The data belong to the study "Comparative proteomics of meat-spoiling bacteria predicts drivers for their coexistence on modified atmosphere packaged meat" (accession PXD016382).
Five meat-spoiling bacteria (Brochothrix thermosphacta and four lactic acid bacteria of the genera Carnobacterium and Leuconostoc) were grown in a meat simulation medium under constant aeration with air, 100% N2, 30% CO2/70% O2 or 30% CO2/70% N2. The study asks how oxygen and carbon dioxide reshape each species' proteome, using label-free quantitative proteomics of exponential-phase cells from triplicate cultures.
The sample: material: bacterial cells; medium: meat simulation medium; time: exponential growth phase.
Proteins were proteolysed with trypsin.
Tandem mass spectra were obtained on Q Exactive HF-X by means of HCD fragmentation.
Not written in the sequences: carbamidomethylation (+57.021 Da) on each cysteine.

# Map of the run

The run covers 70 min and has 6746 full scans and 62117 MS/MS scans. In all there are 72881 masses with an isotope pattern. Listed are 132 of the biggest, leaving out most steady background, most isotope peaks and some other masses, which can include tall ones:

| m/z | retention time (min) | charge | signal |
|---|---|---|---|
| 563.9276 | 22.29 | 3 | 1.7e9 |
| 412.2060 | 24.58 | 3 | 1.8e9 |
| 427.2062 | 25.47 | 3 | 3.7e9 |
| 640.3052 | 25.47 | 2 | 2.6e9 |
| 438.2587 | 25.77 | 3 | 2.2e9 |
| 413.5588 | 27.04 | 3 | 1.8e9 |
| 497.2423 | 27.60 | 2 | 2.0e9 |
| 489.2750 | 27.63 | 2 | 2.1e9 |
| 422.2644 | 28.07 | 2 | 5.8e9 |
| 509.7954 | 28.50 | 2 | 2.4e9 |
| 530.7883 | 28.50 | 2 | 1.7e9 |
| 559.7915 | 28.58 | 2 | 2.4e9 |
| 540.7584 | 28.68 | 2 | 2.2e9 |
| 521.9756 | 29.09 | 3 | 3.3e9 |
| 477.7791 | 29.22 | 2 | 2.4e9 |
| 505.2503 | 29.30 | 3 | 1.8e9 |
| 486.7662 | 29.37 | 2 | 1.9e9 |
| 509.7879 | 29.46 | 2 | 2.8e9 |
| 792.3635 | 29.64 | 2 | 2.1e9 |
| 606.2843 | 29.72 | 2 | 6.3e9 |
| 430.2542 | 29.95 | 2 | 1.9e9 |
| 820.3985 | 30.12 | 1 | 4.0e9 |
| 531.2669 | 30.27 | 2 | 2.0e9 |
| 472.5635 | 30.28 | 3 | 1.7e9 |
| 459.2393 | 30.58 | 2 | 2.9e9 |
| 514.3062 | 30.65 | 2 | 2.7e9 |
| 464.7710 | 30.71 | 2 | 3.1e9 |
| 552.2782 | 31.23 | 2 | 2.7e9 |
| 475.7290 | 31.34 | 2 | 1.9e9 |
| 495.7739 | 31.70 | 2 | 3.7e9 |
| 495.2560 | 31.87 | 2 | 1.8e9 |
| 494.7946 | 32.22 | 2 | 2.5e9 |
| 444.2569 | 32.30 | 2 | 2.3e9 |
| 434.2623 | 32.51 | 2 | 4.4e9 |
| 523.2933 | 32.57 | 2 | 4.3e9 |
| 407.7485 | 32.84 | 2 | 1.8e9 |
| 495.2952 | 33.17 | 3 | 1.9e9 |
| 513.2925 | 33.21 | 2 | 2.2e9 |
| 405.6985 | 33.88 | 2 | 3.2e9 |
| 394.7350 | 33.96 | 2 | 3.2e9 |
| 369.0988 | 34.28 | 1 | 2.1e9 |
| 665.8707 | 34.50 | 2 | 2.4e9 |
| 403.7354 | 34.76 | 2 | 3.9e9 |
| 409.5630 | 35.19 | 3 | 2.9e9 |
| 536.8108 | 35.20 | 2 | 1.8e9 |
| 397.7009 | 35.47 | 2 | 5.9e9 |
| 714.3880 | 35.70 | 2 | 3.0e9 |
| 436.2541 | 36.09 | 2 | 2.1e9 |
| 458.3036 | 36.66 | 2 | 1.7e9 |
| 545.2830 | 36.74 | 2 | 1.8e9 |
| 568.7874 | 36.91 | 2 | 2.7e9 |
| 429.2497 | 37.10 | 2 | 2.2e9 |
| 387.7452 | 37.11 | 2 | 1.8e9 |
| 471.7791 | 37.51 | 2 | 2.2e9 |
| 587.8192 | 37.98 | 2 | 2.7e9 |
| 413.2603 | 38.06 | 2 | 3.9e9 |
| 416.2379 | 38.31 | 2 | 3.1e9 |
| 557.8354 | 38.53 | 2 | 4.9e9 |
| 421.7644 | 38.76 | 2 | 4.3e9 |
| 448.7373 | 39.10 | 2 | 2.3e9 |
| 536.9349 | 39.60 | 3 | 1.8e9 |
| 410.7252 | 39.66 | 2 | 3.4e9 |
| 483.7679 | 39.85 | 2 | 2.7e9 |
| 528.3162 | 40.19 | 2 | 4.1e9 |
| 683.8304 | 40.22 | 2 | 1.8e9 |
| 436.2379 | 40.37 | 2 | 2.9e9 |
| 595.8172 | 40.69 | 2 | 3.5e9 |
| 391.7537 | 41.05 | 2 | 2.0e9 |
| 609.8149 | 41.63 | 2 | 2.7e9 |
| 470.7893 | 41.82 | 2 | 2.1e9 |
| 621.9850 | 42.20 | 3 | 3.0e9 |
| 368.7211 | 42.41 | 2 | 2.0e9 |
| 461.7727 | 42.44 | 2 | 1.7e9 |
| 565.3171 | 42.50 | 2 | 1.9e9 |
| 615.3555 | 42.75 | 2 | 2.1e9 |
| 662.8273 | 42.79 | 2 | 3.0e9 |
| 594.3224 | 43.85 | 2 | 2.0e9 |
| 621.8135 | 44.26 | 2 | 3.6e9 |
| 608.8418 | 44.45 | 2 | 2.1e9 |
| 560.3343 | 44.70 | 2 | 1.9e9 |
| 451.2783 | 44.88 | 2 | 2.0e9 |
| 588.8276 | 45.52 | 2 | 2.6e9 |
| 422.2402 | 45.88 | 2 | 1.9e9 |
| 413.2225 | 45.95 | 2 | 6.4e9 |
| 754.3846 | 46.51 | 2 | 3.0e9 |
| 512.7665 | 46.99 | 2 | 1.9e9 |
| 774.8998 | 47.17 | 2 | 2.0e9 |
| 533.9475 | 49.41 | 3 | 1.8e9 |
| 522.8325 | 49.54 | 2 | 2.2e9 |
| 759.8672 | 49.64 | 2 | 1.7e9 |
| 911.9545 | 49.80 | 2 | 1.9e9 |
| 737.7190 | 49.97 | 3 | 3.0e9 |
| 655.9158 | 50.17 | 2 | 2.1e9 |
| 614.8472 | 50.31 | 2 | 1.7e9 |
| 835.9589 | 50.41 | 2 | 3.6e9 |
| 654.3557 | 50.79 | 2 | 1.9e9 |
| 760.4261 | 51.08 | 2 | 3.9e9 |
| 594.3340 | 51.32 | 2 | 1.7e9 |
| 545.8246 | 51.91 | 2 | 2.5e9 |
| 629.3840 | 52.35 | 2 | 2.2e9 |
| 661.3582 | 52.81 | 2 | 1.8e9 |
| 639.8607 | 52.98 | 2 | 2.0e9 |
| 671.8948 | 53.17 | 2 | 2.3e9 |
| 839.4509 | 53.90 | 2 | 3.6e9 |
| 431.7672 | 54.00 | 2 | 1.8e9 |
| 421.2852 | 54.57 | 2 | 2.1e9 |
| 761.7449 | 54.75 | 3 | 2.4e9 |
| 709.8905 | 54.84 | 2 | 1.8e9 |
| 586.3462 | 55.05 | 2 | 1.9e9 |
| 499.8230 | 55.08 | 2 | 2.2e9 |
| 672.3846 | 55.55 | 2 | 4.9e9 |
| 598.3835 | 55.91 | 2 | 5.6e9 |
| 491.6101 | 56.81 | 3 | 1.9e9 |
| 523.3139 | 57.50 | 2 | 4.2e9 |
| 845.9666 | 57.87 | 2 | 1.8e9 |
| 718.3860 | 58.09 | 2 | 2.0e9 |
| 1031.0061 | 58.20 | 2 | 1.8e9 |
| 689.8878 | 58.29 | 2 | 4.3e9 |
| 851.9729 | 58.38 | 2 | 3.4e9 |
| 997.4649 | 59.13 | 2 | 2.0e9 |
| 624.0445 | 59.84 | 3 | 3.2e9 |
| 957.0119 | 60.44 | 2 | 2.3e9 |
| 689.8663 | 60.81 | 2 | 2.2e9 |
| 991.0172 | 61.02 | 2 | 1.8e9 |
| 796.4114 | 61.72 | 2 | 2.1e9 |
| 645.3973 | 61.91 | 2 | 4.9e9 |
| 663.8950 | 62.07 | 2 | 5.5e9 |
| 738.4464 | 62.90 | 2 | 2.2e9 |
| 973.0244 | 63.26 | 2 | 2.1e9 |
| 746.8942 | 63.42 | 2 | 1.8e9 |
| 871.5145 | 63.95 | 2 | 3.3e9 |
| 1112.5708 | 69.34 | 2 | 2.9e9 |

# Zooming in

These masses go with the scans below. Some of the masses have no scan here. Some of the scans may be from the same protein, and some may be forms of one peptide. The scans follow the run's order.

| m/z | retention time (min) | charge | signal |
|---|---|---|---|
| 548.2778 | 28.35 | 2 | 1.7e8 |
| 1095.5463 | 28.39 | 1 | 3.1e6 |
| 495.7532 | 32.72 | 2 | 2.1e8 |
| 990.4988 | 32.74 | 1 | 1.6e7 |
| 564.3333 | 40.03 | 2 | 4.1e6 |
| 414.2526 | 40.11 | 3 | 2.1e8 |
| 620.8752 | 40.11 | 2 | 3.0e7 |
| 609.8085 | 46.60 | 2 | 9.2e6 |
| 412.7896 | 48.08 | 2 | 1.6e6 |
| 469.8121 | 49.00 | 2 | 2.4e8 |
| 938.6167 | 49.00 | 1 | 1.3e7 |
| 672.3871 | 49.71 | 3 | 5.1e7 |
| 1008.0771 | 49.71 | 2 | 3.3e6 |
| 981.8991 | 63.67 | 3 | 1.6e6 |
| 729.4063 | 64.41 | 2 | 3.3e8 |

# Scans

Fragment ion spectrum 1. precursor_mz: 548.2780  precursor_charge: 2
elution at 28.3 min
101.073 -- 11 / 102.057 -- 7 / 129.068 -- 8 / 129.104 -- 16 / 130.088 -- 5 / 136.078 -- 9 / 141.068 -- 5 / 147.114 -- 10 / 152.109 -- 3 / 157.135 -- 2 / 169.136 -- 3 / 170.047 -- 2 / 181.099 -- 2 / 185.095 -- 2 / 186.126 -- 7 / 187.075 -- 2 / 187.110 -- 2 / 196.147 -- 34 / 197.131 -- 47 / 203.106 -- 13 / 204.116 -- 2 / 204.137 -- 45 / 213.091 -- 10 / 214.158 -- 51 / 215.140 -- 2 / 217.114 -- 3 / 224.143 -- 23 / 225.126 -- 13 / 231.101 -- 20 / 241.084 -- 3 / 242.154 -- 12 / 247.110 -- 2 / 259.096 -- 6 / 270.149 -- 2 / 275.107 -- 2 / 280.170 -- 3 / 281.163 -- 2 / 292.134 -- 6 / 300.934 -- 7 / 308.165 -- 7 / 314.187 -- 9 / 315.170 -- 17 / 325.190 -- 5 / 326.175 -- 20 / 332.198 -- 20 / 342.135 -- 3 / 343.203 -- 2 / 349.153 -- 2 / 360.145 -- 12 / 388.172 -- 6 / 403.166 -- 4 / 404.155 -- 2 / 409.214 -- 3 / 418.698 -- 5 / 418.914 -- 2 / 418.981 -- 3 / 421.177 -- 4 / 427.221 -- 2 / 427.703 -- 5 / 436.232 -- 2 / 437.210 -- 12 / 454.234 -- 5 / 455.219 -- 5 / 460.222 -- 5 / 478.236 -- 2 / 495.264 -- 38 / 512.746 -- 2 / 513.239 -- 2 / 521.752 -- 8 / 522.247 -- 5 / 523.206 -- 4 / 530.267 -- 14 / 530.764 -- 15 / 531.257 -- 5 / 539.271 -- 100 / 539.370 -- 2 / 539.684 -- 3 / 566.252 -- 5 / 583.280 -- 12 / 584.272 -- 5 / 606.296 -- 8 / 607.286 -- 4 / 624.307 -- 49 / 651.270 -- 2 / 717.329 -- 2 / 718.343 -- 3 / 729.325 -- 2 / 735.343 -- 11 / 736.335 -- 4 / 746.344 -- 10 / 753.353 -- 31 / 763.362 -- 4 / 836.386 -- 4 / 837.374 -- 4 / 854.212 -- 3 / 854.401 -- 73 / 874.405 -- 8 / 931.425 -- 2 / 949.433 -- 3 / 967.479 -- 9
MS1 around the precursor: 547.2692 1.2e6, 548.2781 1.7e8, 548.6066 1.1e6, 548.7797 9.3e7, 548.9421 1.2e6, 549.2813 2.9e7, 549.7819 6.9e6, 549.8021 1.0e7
Best candidate: QLTEEYQGK
Assignment confidence: 99%
Competing matches: -
From: Hypoxanthine phosphoribosyltransferase (hpt, A0A2R8A3C1)
Matched peaks:
539.271  parent-H2O++
854.401  y7
214.158  a2
624.307  y5
197.131  LT-H2O internal
204.137  y2
495.264  y4
753.353  y6
224.143  b2-H2O
231.101  TE internal
332.198  y3
326.175  b3-NH3
315.170  y3-NH3
129.104  y1-H2O
203.106  TE-CO internal
225.126  b2-NH3
242.154  b2
583.280  b5-H2O
360.145  TEE internal
735.343  y6-H2O
101.073  a1
147.114  y1
746.344  b6-H2O
213.091  TE-H2O internal
967.479  y8
136.078  Y immonium
314.187  y3-H2O
606.296  y5-H2O
874.405  b7-H2O
186.126  y2-H2O
102.057  E immonium
292.134  YQ internal
259.096  EE internal
325.190  b3-H2O
130.088  y1-NH3
418.698  y7-H2O++
455.219  b4-NH3
427.703  y7++
454.234  b4-H2O
836.386  y7-H2O
403.166  EYQ-H2O internal
607.286  y5-NH3
837.374  y7-NH3
421.177  EYQ internal
342.135  TEE-H2O internal
241.084  EE-H2O internal
949.433  b8
187.110  y2-NH3
931.425  b8-H2O
343.203  b3
215.140  LT internal
349.153  YQG internal
478.236  y4-NH3

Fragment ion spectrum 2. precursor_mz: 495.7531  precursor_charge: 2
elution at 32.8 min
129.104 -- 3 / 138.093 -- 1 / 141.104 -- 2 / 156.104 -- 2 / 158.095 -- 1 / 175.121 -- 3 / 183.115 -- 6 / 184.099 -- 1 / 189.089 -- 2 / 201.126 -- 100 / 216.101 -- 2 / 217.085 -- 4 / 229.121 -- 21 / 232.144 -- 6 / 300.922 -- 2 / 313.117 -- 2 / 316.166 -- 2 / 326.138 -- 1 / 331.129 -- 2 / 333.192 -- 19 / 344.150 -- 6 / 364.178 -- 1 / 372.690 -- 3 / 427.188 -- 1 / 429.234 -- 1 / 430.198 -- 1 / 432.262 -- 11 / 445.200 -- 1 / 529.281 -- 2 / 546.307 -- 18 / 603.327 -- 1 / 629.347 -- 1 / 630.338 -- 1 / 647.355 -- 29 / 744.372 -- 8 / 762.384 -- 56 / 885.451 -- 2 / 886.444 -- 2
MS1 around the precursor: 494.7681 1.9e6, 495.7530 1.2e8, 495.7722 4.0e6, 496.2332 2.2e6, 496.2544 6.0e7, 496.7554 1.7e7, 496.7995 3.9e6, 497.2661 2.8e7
Best candidate: DLDTNVTGR
Assignment confidence: 99%
Competing matches: -
From: Hypoxanthine phosphoribosyltransferase (hpt, A0A2R8A3C1)
Matched peaks:
201.126  a2
762.384  y7
647.355  y6
229.121  b2
333.192  y3
546.307  y5
432.262  y4
744.372  y7-H2O
344.150  b3
232.144  y2
217.085  DT internal
372.690  y7-H2O++
175.121  y1
529.281  y5-NH3
316.166  y3-NH3
189.089  DT-CO internal
331.129  DTN internal
216.101  TN internal
313.117  DTN-H2O internal
445.200  b4
427.188  b4-H2O
430.198  DTNV internal
429.234  y8-H2O++
326.138  b3-H2O
158.095  y1-NH3
629.347  y6-H2O

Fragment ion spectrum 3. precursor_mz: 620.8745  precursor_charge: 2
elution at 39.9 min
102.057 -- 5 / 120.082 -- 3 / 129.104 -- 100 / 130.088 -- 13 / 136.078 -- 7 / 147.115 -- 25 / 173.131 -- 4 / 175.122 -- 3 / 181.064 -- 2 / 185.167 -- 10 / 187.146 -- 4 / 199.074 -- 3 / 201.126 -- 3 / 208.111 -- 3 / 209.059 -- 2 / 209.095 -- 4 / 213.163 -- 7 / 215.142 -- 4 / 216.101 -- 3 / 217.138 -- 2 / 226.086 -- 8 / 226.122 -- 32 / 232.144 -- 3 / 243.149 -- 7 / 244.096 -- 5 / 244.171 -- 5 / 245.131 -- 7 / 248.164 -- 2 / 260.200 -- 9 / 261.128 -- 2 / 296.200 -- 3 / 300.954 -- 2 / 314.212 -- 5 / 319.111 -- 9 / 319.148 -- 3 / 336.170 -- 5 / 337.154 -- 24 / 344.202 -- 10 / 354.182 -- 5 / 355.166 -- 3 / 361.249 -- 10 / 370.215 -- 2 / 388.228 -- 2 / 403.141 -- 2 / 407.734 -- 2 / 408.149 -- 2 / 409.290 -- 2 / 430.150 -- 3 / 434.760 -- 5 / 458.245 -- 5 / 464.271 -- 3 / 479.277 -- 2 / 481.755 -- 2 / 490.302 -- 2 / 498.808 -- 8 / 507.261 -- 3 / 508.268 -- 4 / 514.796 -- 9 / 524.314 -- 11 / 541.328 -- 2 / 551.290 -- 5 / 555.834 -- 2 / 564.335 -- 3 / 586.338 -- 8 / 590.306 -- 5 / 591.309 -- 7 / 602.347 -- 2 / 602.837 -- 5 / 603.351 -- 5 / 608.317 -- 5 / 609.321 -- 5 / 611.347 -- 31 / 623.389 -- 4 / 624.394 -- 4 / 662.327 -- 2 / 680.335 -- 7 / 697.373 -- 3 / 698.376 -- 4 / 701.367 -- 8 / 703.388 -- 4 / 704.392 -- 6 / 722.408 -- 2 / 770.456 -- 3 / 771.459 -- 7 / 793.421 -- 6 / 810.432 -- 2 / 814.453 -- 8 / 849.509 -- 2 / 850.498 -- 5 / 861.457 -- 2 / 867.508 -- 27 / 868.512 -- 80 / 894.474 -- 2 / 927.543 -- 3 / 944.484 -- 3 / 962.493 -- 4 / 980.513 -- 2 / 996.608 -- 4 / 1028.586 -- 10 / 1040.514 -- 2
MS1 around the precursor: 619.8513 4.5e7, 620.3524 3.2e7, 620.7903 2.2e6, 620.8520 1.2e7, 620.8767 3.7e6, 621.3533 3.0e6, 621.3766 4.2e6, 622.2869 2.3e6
Best candidate: IVTLLDKPEGR
Assignment confidence: 45%
Competing matches: LVTLLDKPEGR (45%)
From: Hypoxanthine phosphoribosyltransferase (hpt, A0A2R8A3C1)
Matched peaks for the first candidate:
185.167  a2
1028.586  y9
514.796  y9++
586.338  y5
701.367  y6
814.453  y7
213.163  b2
314.212  b3
458.245  y4
102.057  E immonium
296.200  b3-H2O
564.335  y10++
232.144  y2
175.122  y1
927.543  y8
464.271  y8++
409.290  b4-H2O
407.734  y7++

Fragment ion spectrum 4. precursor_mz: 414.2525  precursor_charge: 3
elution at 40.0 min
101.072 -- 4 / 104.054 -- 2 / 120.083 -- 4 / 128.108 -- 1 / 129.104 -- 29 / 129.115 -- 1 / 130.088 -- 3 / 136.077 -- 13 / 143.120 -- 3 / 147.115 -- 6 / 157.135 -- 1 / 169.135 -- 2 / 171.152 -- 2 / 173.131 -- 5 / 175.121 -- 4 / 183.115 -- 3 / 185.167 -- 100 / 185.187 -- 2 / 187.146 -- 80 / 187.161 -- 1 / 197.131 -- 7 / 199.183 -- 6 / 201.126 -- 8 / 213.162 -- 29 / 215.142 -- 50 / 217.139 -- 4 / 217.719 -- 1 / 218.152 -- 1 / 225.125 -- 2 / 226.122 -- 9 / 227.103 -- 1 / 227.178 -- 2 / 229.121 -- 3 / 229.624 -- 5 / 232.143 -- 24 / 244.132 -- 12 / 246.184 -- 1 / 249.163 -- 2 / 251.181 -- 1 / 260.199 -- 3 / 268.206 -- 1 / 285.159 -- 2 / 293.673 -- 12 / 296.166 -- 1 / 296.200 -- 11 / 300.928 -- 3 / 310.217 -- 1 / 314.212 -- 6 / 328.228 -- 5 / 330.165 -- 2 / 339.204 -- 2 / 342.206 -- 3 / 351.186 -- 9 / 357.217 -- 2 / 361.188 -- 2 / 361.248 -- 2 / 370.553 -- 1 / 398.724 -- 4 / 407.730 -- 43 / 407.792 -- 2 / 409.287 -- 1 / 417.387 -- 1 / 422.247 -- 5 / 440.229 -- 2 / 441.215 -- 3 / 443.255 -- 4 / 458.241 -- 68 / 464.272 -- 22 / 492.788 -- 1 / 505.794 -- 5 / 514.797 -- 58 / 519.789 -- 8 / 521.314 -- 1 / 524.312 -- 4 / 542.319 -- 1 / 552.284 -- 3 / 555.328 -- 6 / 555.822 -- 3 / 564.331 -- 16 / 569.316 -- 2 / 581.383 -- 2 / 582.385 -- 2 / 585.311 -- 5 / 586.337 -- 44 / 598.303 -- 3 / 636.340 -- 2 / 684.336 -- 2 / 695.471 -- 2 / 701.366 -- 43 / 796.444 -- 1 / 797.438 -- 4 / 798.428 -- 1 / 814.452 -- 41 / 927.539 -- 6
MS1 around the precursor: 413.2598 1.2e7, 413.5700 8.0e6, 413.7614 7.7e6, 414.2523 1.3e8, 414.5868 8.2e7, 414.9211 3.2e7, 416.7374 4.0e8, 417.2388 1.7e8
Best candidate: IVTLLDKPEGR
Assignment confidence: 50%
Competing matches: LVTLLDKPEGR (50%)
From: Hypoxanthine phosphoribosyltransferase (hpt, A0A2R8A3C1)
Matched peaks for the first candidate:
185.167  a2
187.146  TL-CO internal
458.241  y4
514.797  y9++
215.142  TL internal
586.337  y5
701.366  y6
407.730  y7++
814.452  y7
213.162  b2
232.143  y2
464.272  y8++
564.331  y10++
293.673  y5++
244.132  DK internal
296.200  b3-H2O
351.186  y6++
201.126  VT internal
197.131  TL-H2O internal
555.328  y10-H2O++
199.183  LL-CO internal
314.212  b3
927.539  y8
173.131  VT-CO internal
505.794  y9-H2O++
328.228  TLL internal
229.624  y4++
443.255  TLLD internal
398.724  y7-H2O++
175.121  y1
183.115  VT-H2O internal
555.822  y10-NH3++
229.121  LD internal
441.215  y4-NH3
342.206  LLD internal
227.178  LL internal
361.188  y3
440.229  y4-H2O
285.159  y5-NH3++
684.336  y6-NH3
357.217  LDK internal
569.316  y5-NH3
310.217  TLL-H2O internal
227.103  PE internal
409.287  b4-H2O
129.115  R immonium
796.444  y7-H2O

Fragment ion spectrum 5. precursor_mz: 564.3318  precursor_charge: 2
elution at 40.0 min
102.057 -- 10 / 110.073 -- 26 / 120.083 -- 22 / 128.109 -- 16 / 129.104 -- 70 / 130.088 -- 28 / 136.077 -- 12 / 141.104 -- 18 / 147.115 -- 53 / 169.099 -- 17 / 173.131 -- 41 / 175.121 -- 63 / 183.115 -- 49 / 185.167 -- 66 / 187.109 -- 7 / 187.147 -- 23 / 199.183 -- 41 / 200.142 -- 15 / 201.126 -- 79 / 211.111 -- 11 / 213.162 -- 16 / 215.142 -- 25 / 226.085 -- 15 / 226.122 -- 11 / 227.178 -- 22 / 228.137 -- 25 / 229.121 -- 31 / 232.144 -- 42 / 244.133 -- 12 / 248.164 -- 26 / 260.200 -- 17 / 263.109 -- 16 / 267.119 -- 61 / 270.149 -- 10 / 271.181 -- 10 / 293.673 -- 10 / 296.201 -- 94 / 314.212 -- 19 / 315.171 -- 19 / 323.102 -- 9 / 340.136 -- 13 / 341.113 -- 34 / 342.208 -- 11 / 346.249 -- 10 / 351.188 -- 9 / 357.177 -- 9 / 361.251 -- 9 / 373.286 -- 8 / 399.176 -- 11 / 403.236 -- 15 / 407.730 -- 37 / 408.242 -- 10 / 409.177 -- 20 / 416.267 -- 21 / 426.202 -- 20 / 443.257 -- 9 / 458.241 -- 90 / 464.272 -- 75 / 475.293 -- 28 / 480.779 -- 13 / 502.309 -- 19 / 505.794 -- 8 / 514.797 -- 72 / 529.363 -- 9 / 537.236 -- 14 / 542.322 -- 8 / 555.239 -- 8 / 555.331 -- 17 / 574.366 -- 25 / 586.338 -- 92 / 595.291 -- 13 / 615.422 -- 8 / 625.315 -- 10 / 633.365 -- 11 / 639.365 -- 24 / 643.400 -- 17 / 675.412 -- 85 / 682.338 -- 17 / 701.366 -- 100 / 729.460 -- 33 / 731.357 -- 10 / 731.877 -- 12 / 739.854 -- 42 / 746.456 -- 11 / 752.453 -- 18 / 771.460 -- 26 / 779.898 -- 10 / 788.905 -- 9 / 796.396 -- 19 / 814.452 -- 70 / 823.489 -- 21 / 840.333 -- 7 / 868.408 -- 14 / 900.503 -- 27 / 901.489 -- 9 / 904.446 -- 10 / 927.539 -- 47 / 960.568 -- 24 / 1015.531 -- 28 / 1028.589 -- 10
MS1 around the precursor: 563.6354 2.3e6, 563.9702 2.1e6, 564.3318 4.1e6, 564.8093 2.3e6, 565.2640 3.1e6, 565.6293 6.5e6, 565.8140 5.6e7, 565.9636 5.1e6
Best candidate: VTLLDKPEGR
Assignment confidence: 99%
Competing matches: -
From: Hypoxanthine phosphoribosyltransferase (hpt, A0A2R8A3C1)
Matched peaks:
701.366  y6
296.201  b3-H2O
586.338  y5
458.241  y4
201.126  b2
464.272  y8++
514.797  y9++
814.452  y7
175.121  y1
183.115  b2-H2O
927.539  y8
232.144  y2
173.131  a2
407.730  y7++
314.212  b3
555.331  parent-H2O++
342.208  LLD internal
1028.589  y9
102.057  E immonium
293.673  y5++
351.188  y6++
443.257  TLLD internal
542.322  b5
505.794  y9-H2O++

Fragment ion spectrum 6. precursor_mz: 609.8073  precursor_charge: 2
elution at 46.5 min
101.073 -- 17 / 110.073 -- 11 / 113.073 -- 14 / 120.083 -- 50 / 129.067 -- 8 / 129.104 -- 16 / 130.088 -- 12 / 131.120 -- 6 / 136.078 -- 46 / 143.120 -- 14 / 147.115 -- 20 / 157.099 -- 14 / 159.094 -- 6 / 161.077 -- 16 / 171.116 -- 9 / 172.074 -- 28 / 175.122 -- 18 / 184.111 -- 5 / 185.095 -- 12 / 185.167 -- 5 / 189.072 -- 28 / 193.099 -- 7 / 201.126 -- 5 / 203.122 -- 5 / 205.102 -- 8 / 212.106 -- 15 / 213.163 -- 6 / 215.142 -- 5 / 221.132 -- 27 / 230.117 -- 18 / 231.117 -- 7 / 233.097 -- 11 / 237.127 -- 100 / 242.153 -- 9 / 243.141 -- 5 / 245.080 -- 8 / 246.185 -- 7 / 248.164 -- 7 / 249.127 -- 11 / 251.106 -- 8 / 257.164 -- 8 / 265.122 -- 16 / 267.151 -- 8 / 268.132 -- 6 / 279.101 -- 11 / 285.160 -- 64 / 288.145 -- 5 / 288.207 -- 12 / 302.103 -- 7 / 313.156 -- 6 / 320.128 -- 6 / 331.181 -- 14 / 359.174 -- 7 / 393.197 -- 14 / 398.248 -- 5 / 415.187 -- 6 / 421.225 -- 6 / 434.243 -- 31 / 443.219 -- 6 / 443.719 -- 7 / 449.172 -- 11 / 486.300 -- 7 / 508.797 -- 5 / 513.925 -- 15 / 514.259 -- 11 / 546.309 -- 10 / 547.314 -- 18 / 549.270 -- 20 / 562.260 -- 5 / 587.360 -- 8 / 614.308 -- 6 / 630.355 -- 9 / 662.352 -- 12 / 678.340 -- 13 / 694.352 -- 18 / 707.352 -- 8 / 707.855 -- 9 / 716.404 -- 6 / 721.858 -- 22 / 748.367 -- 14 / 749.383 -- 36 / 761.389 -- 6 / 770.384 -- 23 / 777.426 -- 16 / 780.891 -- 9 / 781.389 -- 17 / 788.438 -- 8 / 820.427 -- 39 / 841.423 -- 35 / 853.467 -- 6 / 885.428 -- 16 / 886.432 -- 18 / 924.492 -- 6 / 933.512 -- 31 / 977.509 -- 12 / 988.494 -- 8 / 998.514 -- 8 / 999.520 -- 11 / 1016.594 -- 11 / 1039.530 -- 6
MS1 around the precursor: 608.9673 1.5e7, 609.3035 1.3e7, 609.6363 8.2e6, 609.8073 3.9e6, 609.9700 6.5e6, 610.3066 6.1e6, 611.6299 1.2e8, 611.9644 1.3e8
Best candidate: GATFFM(ox)SDVVK at M+1
Assignment confidence: 95%
Competing matches: -
From: Hypoxanthine phosphoribosyltransferase (hpt, A0A2R8A3C1)
Matched peaks:
120.083  F immonium
841.423  y7
147.115  y1
547.314  y5
230.117  b3
694.352  y6
101.073  a2
777.426  y7-CH4SO
129.104  y1-H2O
212.106  b3-H2O
130.088  y1-NH3
630.355  y6-CH4SO
988.494  y8
129.067  b2
246.185  y2
359.174  b4-H2O
231.117  b3 13C
924.492  y8-CH4SO

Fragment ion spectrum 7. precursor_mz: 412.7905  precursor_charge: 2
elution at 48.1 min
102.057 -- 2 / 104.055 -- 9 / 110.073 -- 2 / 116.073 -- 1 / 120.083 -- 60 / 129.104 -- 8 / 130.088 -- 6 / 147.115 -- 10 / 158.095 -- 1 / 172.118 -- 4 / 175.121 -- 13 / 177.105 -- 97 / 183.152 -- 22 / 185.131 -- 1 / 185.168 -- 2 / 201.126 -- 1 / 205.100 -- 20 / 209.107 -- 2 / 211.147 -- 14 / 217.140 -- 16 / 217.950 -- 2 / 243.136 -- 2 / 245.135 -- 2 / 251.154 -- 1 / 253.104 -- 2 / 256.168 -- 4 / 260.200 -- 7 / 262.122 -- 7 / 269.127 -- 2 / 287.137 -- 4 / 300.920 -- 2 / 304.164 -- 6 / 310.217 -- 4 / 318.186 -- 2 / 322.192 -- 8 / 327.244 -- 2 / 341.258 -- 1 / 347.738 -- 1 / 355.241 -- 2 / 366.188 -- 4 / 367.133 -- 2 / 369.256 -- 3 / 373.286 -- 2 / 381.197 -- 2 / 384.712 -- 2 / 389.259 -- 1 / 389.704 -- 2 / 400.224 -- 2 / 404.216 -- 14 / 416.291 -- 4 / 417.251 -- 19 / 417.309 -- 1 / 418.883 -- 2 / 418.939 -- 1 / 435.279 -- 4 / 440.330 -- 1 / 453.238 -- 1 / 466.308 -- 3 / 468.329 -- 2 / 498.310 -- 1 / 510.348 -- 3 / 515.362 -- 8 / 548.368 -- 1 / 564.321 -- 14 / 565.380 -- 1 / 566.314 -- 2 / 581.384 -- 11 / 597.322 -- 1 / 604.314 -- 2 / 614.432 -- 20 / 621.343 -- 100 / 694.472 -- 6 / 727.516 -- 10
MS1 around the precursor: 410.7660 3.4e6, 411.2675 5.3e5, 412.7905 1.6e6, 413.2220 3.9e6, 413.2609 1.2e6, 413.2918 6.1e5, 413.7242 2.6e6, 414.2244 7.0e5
Best candidate: PLVVGVLK
Assignment confidence: 99%
Competing matches: -
From: Hypoxanthine phosphoribosyltransferase (hpt, A0A2R8A3C1)
Matched peaks:
183.152  a2
614.432  y6
211.147  b2
147.115  y1
727.516  y7
129.104  y1-H2O
515.362  y5
260.200  y2
130.088  y1-NH3
416.291  y4
310.217  b3
466.308  b5
341.258  y3-H2O
565.380  b6

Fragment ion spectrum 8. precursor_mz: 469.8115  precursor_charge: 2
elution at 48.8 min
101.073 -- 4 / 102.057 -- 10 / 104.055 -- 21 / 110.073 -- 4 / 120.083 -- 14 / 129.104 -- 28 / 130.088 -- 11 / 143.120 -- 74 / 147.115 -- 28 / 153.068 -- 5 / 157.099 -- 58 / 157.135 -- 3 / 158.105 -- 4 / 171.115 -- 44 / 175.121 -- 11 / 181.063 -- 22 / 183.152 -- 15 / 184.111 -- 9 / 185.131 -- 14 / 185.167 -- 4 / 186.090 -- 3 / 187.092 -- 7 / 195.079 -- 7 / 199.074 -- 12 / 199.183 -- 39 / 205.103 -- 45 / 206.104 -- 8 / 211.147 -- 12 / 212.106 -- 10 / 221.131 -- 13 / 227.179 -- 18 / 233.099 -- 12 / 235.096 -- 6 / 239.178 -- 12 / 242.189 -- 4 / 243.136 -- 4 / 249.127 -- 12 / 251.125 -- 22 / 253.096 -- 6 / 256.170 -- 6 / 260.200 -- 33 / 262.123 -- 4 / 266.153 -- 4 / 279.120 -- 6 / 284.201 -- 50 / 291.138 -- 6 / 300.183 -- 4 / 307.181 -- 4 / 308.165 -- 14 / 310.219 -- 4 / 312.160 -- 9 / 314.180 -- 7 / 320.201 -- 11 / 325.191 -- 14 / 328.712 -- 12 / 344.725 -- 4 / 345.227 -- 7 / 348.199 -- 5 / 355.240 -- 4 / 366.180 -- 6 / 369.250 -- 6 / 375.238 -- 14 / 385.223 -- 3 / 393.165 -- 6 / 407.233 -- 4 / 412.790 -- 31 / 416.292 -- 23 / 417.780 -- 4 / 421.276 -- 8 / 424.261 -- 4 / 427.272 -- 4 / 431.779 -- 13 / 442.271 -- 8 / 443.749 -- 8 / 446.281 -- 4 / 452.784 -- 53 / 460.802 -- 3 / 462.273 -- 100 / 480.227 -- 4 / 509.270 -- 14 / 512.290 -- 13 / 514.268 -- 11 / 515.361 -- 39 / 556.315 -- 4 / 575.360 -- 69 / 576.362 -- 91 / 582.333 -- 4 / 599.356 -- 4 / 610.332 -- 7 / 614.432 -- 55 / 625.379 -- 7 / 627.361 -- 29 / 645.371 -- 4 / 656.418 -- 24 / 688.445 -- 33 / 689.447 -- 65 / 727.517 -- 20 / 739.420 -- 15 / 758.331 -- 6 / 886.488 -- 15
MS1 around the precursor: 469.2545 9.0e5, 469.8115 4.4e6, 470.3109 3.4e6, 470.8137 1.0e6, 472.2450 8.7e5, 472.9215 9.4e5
Against scan 7, this peptide measures about 114.04 Da heavier. Shared peaks include scan 7's y1, y2, y4, y5, y6 and y7. Shifted by that mass: that scan's b2 to 325.191 (b3 here), b3 to 424.261 (b4 here).
Best candidate: NPLVVGVLK
Assignment confidence: 99%
Competing matches: -
From: Hypoxanthine phosphoribosyltransferase (hpt, A0A2R8A3C1)
Matched peaks:
614.432  y6
515.361  y5
260.200  y2
412.790  y8++
147.115  y1
129.104  y1-H2O
416.292  y4
727.517  y7
308.165  b3-NH3
325.191  b3
130.088  y1-NH3
212.106  b2
184.111  a2
195.079  b2-NH3
424.261  b4
307.181  b3-H2O
242.189  y2-H2O
407.233  b4-NH3
460.802  parent-H2O++

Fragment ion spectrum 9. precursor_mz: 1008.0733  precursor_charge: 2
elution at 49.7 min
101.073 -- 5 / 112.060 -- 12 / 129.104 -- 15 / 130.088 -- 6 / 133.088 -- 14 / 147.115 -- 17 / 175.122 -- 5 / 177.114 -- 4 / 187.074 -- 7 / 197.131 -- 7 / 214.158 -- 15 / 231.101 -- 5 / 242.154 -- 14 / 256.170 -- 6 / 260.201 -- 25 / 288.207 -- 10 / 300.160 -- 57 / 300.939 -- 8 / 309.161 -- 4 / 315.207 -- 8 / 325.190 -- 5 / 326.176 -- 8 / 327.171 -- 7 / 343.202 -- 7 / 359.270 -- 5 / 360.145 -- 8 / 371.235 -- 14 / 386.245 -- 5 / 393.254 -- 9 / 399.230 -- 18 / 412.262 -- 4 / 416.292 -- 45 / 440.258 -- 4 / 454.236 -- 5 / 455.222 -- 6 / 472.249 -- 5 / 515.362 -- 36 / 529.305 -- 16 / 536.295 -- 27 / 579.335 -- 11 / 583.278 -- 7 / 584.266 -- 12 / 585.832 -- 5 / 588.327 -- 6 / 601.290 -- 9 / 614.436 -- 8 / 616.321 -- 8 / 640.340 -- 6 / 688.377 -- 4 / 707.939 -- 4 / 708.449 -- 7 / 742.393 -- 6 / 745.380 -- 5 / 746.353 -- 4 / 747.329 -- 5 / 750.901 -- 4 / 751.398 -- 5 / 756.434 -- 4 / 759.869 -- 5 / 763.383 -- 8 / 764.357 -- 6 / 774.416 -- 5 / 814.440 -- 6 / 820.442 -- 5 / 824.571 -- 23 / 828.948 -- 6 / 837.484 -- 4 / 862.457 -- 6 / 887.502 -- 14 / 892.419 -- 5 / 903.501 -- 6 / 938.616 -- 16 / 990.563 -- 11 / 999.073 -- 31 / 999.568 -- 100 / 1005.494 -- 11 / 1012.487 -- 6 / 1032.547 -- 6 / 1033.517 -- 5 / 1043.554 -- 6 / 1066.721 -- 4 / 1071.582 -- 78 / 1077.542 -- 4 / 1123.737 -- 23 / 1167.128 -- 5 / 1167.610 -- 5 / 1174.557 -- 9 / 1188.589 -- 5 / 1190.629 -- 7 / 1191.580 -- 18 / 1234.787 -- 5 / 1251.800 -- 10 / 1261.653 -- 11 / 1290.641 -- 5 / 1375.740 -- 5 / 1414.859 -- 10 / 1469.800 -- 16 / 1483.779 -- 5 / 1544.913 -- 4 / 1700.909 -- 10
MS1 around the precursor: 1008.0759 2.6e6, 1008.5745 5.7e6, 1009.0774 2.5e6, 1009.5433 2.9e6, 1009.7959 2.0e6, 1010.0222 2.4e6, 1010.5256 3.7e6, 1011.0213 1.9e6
Relative to scan 1, this peptide measures about 919.59 Da heavier. Shared peaks include scan 1's b2, b3 and y1. Moved by the same mass, divided by the ion's charge: scan 1's y2 to 1123.737 (y11 here), y3 to 1251.800 (y12 here), y4 to 1414.859 (y13 here), y7++ to 887.502 (y16++ here).
Best candidate: QLTEEYQGKNPLVVGVLK
Assignment confidence: 99%
Competing matches: -
From: Hypoxanthine phosphoribosyltransferase (hpt, A0A2R8A3C1)
Matched peaks:
999.568  parent-NH3++
416.292  y4
515.362  y5
999.073  parent-H2O++
260.201  y2
824.571  y8
1123.737  y11
1191.580  b10
147.115  y1
938.616  y9
129.104  y1-H2O
214.158  a2
887.502  y16++
242.154  b2
584.266  b5-NH3
1251.800  y12
1414.859  y13
1174.557  b10-NH3
601.290  b5
360.145  TEE internal
315.207  a3
614.436  y6
326.176  b3-NH3
343.202  b3
583.278  b5-H2O
828.948  b15++
455.222  b4-NH3
256.170  VVG internal
764.357  b6
130.088  y1-NH3
742.393  b13-NH3++
747.329  b6-NH3
325.190  b3-H2O
359.270  y3
751.398  b13++ 13C
892.419  b7
820.442  b15-NH3++
472.249  b4
101.073  a1
1483.779  b13-NH3
231.101  TE internal
454.236  b4-H2O
1077.542  b9
1066.721  y10
750.901  b13++
746.353  b6-H2O
707.939  y13++

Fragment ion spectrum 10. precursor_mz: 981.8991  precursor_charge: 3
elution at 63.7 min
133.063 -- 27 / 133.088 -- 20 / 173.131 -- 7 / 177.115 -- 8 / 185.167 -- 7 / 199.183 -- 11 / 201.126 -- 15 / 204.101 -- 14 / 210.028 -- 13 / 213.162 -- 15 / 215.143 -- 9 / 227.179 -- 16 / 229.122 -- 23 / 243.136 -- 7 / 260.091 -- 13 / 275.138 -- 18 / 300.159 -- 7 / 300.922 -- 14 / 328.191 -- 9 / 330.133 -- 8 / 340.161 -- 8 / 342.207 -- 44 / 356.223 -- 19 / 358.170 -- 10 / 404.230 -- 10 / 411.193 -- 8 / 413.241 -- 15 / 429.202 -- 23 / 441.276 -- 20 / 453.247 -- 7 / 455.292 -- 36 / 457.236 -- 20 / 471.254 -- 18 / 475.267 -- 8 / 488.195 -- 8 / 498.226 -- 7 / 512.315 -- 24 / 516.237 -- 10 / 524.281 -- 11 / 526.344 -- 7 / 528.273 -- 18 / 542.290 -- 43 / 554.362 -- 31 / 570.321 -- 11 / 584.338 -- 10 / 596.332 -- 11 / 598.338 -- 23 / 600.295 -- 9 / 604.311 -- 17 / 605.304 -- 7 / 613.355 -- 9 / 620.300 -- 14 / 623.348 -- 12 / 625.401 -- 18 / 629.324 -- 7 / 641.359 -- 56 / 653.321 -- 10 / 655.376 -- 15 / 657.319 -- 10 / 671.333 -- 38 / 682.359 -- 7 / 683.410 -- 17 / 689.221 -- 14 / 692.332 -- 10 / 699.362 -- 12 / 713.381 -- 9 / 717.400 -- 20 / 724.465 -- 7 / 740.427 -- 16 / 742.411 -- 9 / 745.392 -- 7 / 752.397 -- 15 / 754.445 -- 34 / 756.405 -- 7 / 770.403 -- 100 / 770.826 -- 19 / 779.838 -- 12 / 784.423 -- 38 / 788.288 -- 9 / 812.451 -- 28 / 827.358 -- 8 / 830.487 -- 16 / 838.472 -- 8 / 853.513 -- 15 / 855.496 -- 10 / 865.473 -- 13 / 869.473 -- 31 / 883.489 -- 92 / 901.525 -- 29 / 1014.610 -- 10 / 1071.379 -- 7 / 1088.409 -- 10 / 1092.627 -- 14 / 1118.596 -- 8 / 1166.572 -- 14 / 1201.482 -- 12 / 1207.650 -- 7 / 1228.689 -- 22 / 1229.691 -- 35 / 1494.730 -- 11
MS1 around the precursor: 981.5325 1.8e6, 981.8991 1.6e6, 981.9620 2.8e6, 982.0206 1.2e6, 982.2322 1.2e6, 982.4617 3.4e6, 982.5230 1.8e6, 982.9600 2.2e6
Best candidate: DILIVEDIIDSGRTLAYLVDLFKYR at M+3
Assignment confidence: 45%
Competing matches: DLLIVEDIIDSGRTLAYLVDLFKYR at M+3 (15%)
From: Hypoxanthine phosphoribosyltransferase (hpt, A0A2R8A3C1), if the peptide is right
Matched peaks for the first candidate:
342.207  b3
455.292  b4
554.362  b5
229.122  b2
683.410  b6
201.126  a2
596.332  y4-NH3
613.355  y4

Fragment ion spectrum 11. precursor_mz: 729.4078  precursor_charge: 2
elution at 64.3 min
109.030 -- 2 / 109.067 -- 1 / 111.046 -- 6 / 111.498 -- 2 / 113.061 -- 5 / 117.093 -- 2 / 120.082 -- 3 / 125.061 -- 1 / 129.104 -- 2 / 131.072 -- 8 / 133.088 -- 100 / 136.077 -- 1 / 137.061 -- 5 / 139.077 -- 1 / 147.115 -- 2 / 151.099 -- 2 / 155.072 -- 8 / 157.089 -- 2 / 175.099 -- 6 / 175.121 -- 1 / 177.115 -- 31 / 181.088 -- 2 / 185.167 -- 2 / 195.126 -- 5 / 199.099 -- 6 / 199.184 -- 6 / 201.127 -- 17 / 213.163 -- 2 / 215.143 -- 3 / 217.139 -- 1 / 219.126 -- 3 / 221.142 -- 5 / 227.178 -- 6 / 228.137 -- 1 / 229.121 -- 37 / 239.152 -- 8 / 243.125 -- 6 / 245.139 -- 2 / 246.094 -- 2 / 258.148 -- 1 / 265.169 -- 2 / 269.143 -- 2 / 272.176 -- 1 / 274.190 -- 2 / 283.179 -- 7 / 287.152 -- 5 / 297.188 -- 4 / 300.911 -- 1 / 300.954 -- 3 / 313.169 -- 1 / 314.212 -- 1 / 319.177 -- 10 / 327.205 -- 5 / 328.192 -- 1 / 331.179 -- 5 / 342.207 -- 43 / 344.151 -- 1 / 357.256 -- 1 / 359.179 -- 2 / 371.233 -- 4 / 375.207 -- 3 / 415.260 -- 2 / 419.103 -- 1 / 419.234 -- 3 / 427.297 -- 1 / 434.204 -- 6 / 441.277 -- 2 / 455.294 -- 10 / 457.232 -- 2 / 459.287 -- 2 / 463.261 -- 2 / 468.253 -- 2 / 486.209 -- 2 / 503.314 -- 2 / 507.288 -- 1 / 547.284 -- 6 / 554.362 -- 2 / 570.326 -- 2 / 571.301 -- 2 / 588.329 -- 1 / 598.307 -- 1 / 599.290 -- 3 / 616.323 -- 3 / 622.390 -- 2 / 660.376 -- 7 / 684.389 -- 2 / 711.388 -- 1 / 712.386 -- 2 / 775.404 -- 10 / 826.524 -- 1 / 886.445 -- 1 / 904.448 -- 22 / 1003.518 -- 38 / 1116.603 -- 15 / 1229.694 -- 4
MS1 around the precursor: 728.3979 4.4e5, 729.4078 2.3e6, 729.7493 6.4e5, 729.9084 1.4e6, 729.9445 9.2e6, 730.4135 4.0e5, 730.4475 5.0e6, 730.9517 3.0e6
Best candidate: DILIVEDIIDSGR
Assignment confidence: 80%
Competing matches: DLLIVEDIIDSGR (10%)
From: Hypoxanthine phosphoribosyltransferase (hpt, A0A2R8A3C1)
Matched peaks for the first candidate:
342.207  b3
1003.518  y9
229.121  b2
904.448  y8
201.127  a2
1116.603  y10
775.404  y7
319.177  y3
455.294  b4
660.376  y6
434.204  y4
1229.694  y11
457.232  IVED internal
554.362  b5
175.121  y1
427.297  a4
886.445  y8-H2O
314.212  a3
344.151  VED internal

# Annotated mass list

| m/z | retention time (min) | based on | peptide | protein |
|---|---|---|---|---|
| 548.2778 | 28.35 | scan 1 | QLTEEYQGK | hpt |
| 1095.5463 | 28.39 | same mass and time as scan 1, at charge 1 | QLTEEYQGK | hpt |
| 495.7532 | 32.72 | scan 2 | DLDTNVTGR | hpt |
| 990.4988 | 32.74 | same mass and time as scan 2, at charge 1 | DLDTNVTGR | hpt |
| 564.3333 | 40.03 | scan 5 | VTLLDKPEGR | hpt |
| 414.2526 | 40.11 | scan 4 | IVTLLDKPEGR (I or L uncertain) | hpt |
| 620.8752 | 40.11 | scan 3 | IVTLLDKPEGR (I or L uncertain) | hpt |
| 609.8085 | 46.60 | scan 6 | GATFFM(ox)SDVVK at M+1 | hpt |
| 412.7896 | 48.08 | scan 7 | PLVVGVLK | hpt |
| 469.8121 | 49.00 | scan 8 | NPLVVGVLK | hpt |
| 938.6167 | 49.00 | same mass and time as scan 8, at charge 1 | NPLVVGVLK | hpt |
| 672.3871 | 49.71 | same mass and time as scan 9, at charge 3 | QLTEEYQGKNPLVVGVLK | hpt |
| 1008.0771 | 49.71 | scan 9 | QLTEEYQGKNPLVVGVLK | hpt |
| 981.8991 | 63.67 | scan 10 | DILIVEDIIDSGRTLAYLVDLFKYR at M+3 (only a guess) | hpt, if the peptide is right |
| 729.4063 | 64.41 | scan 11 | DILIVEDIIDSGR (I or L uncertain) | hpt |

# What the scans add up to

- Scans 1, 2, 3, 4, 5, 6, 7, 8, 9 and 11: 9 peptides of Hypoxanthine phosphoribosyltransferase (hpt, A0A2R8A3C1). These scans cover residues 25-53, 84-105 and 124-134 of its 180 residues. Scan 10 may belong here too.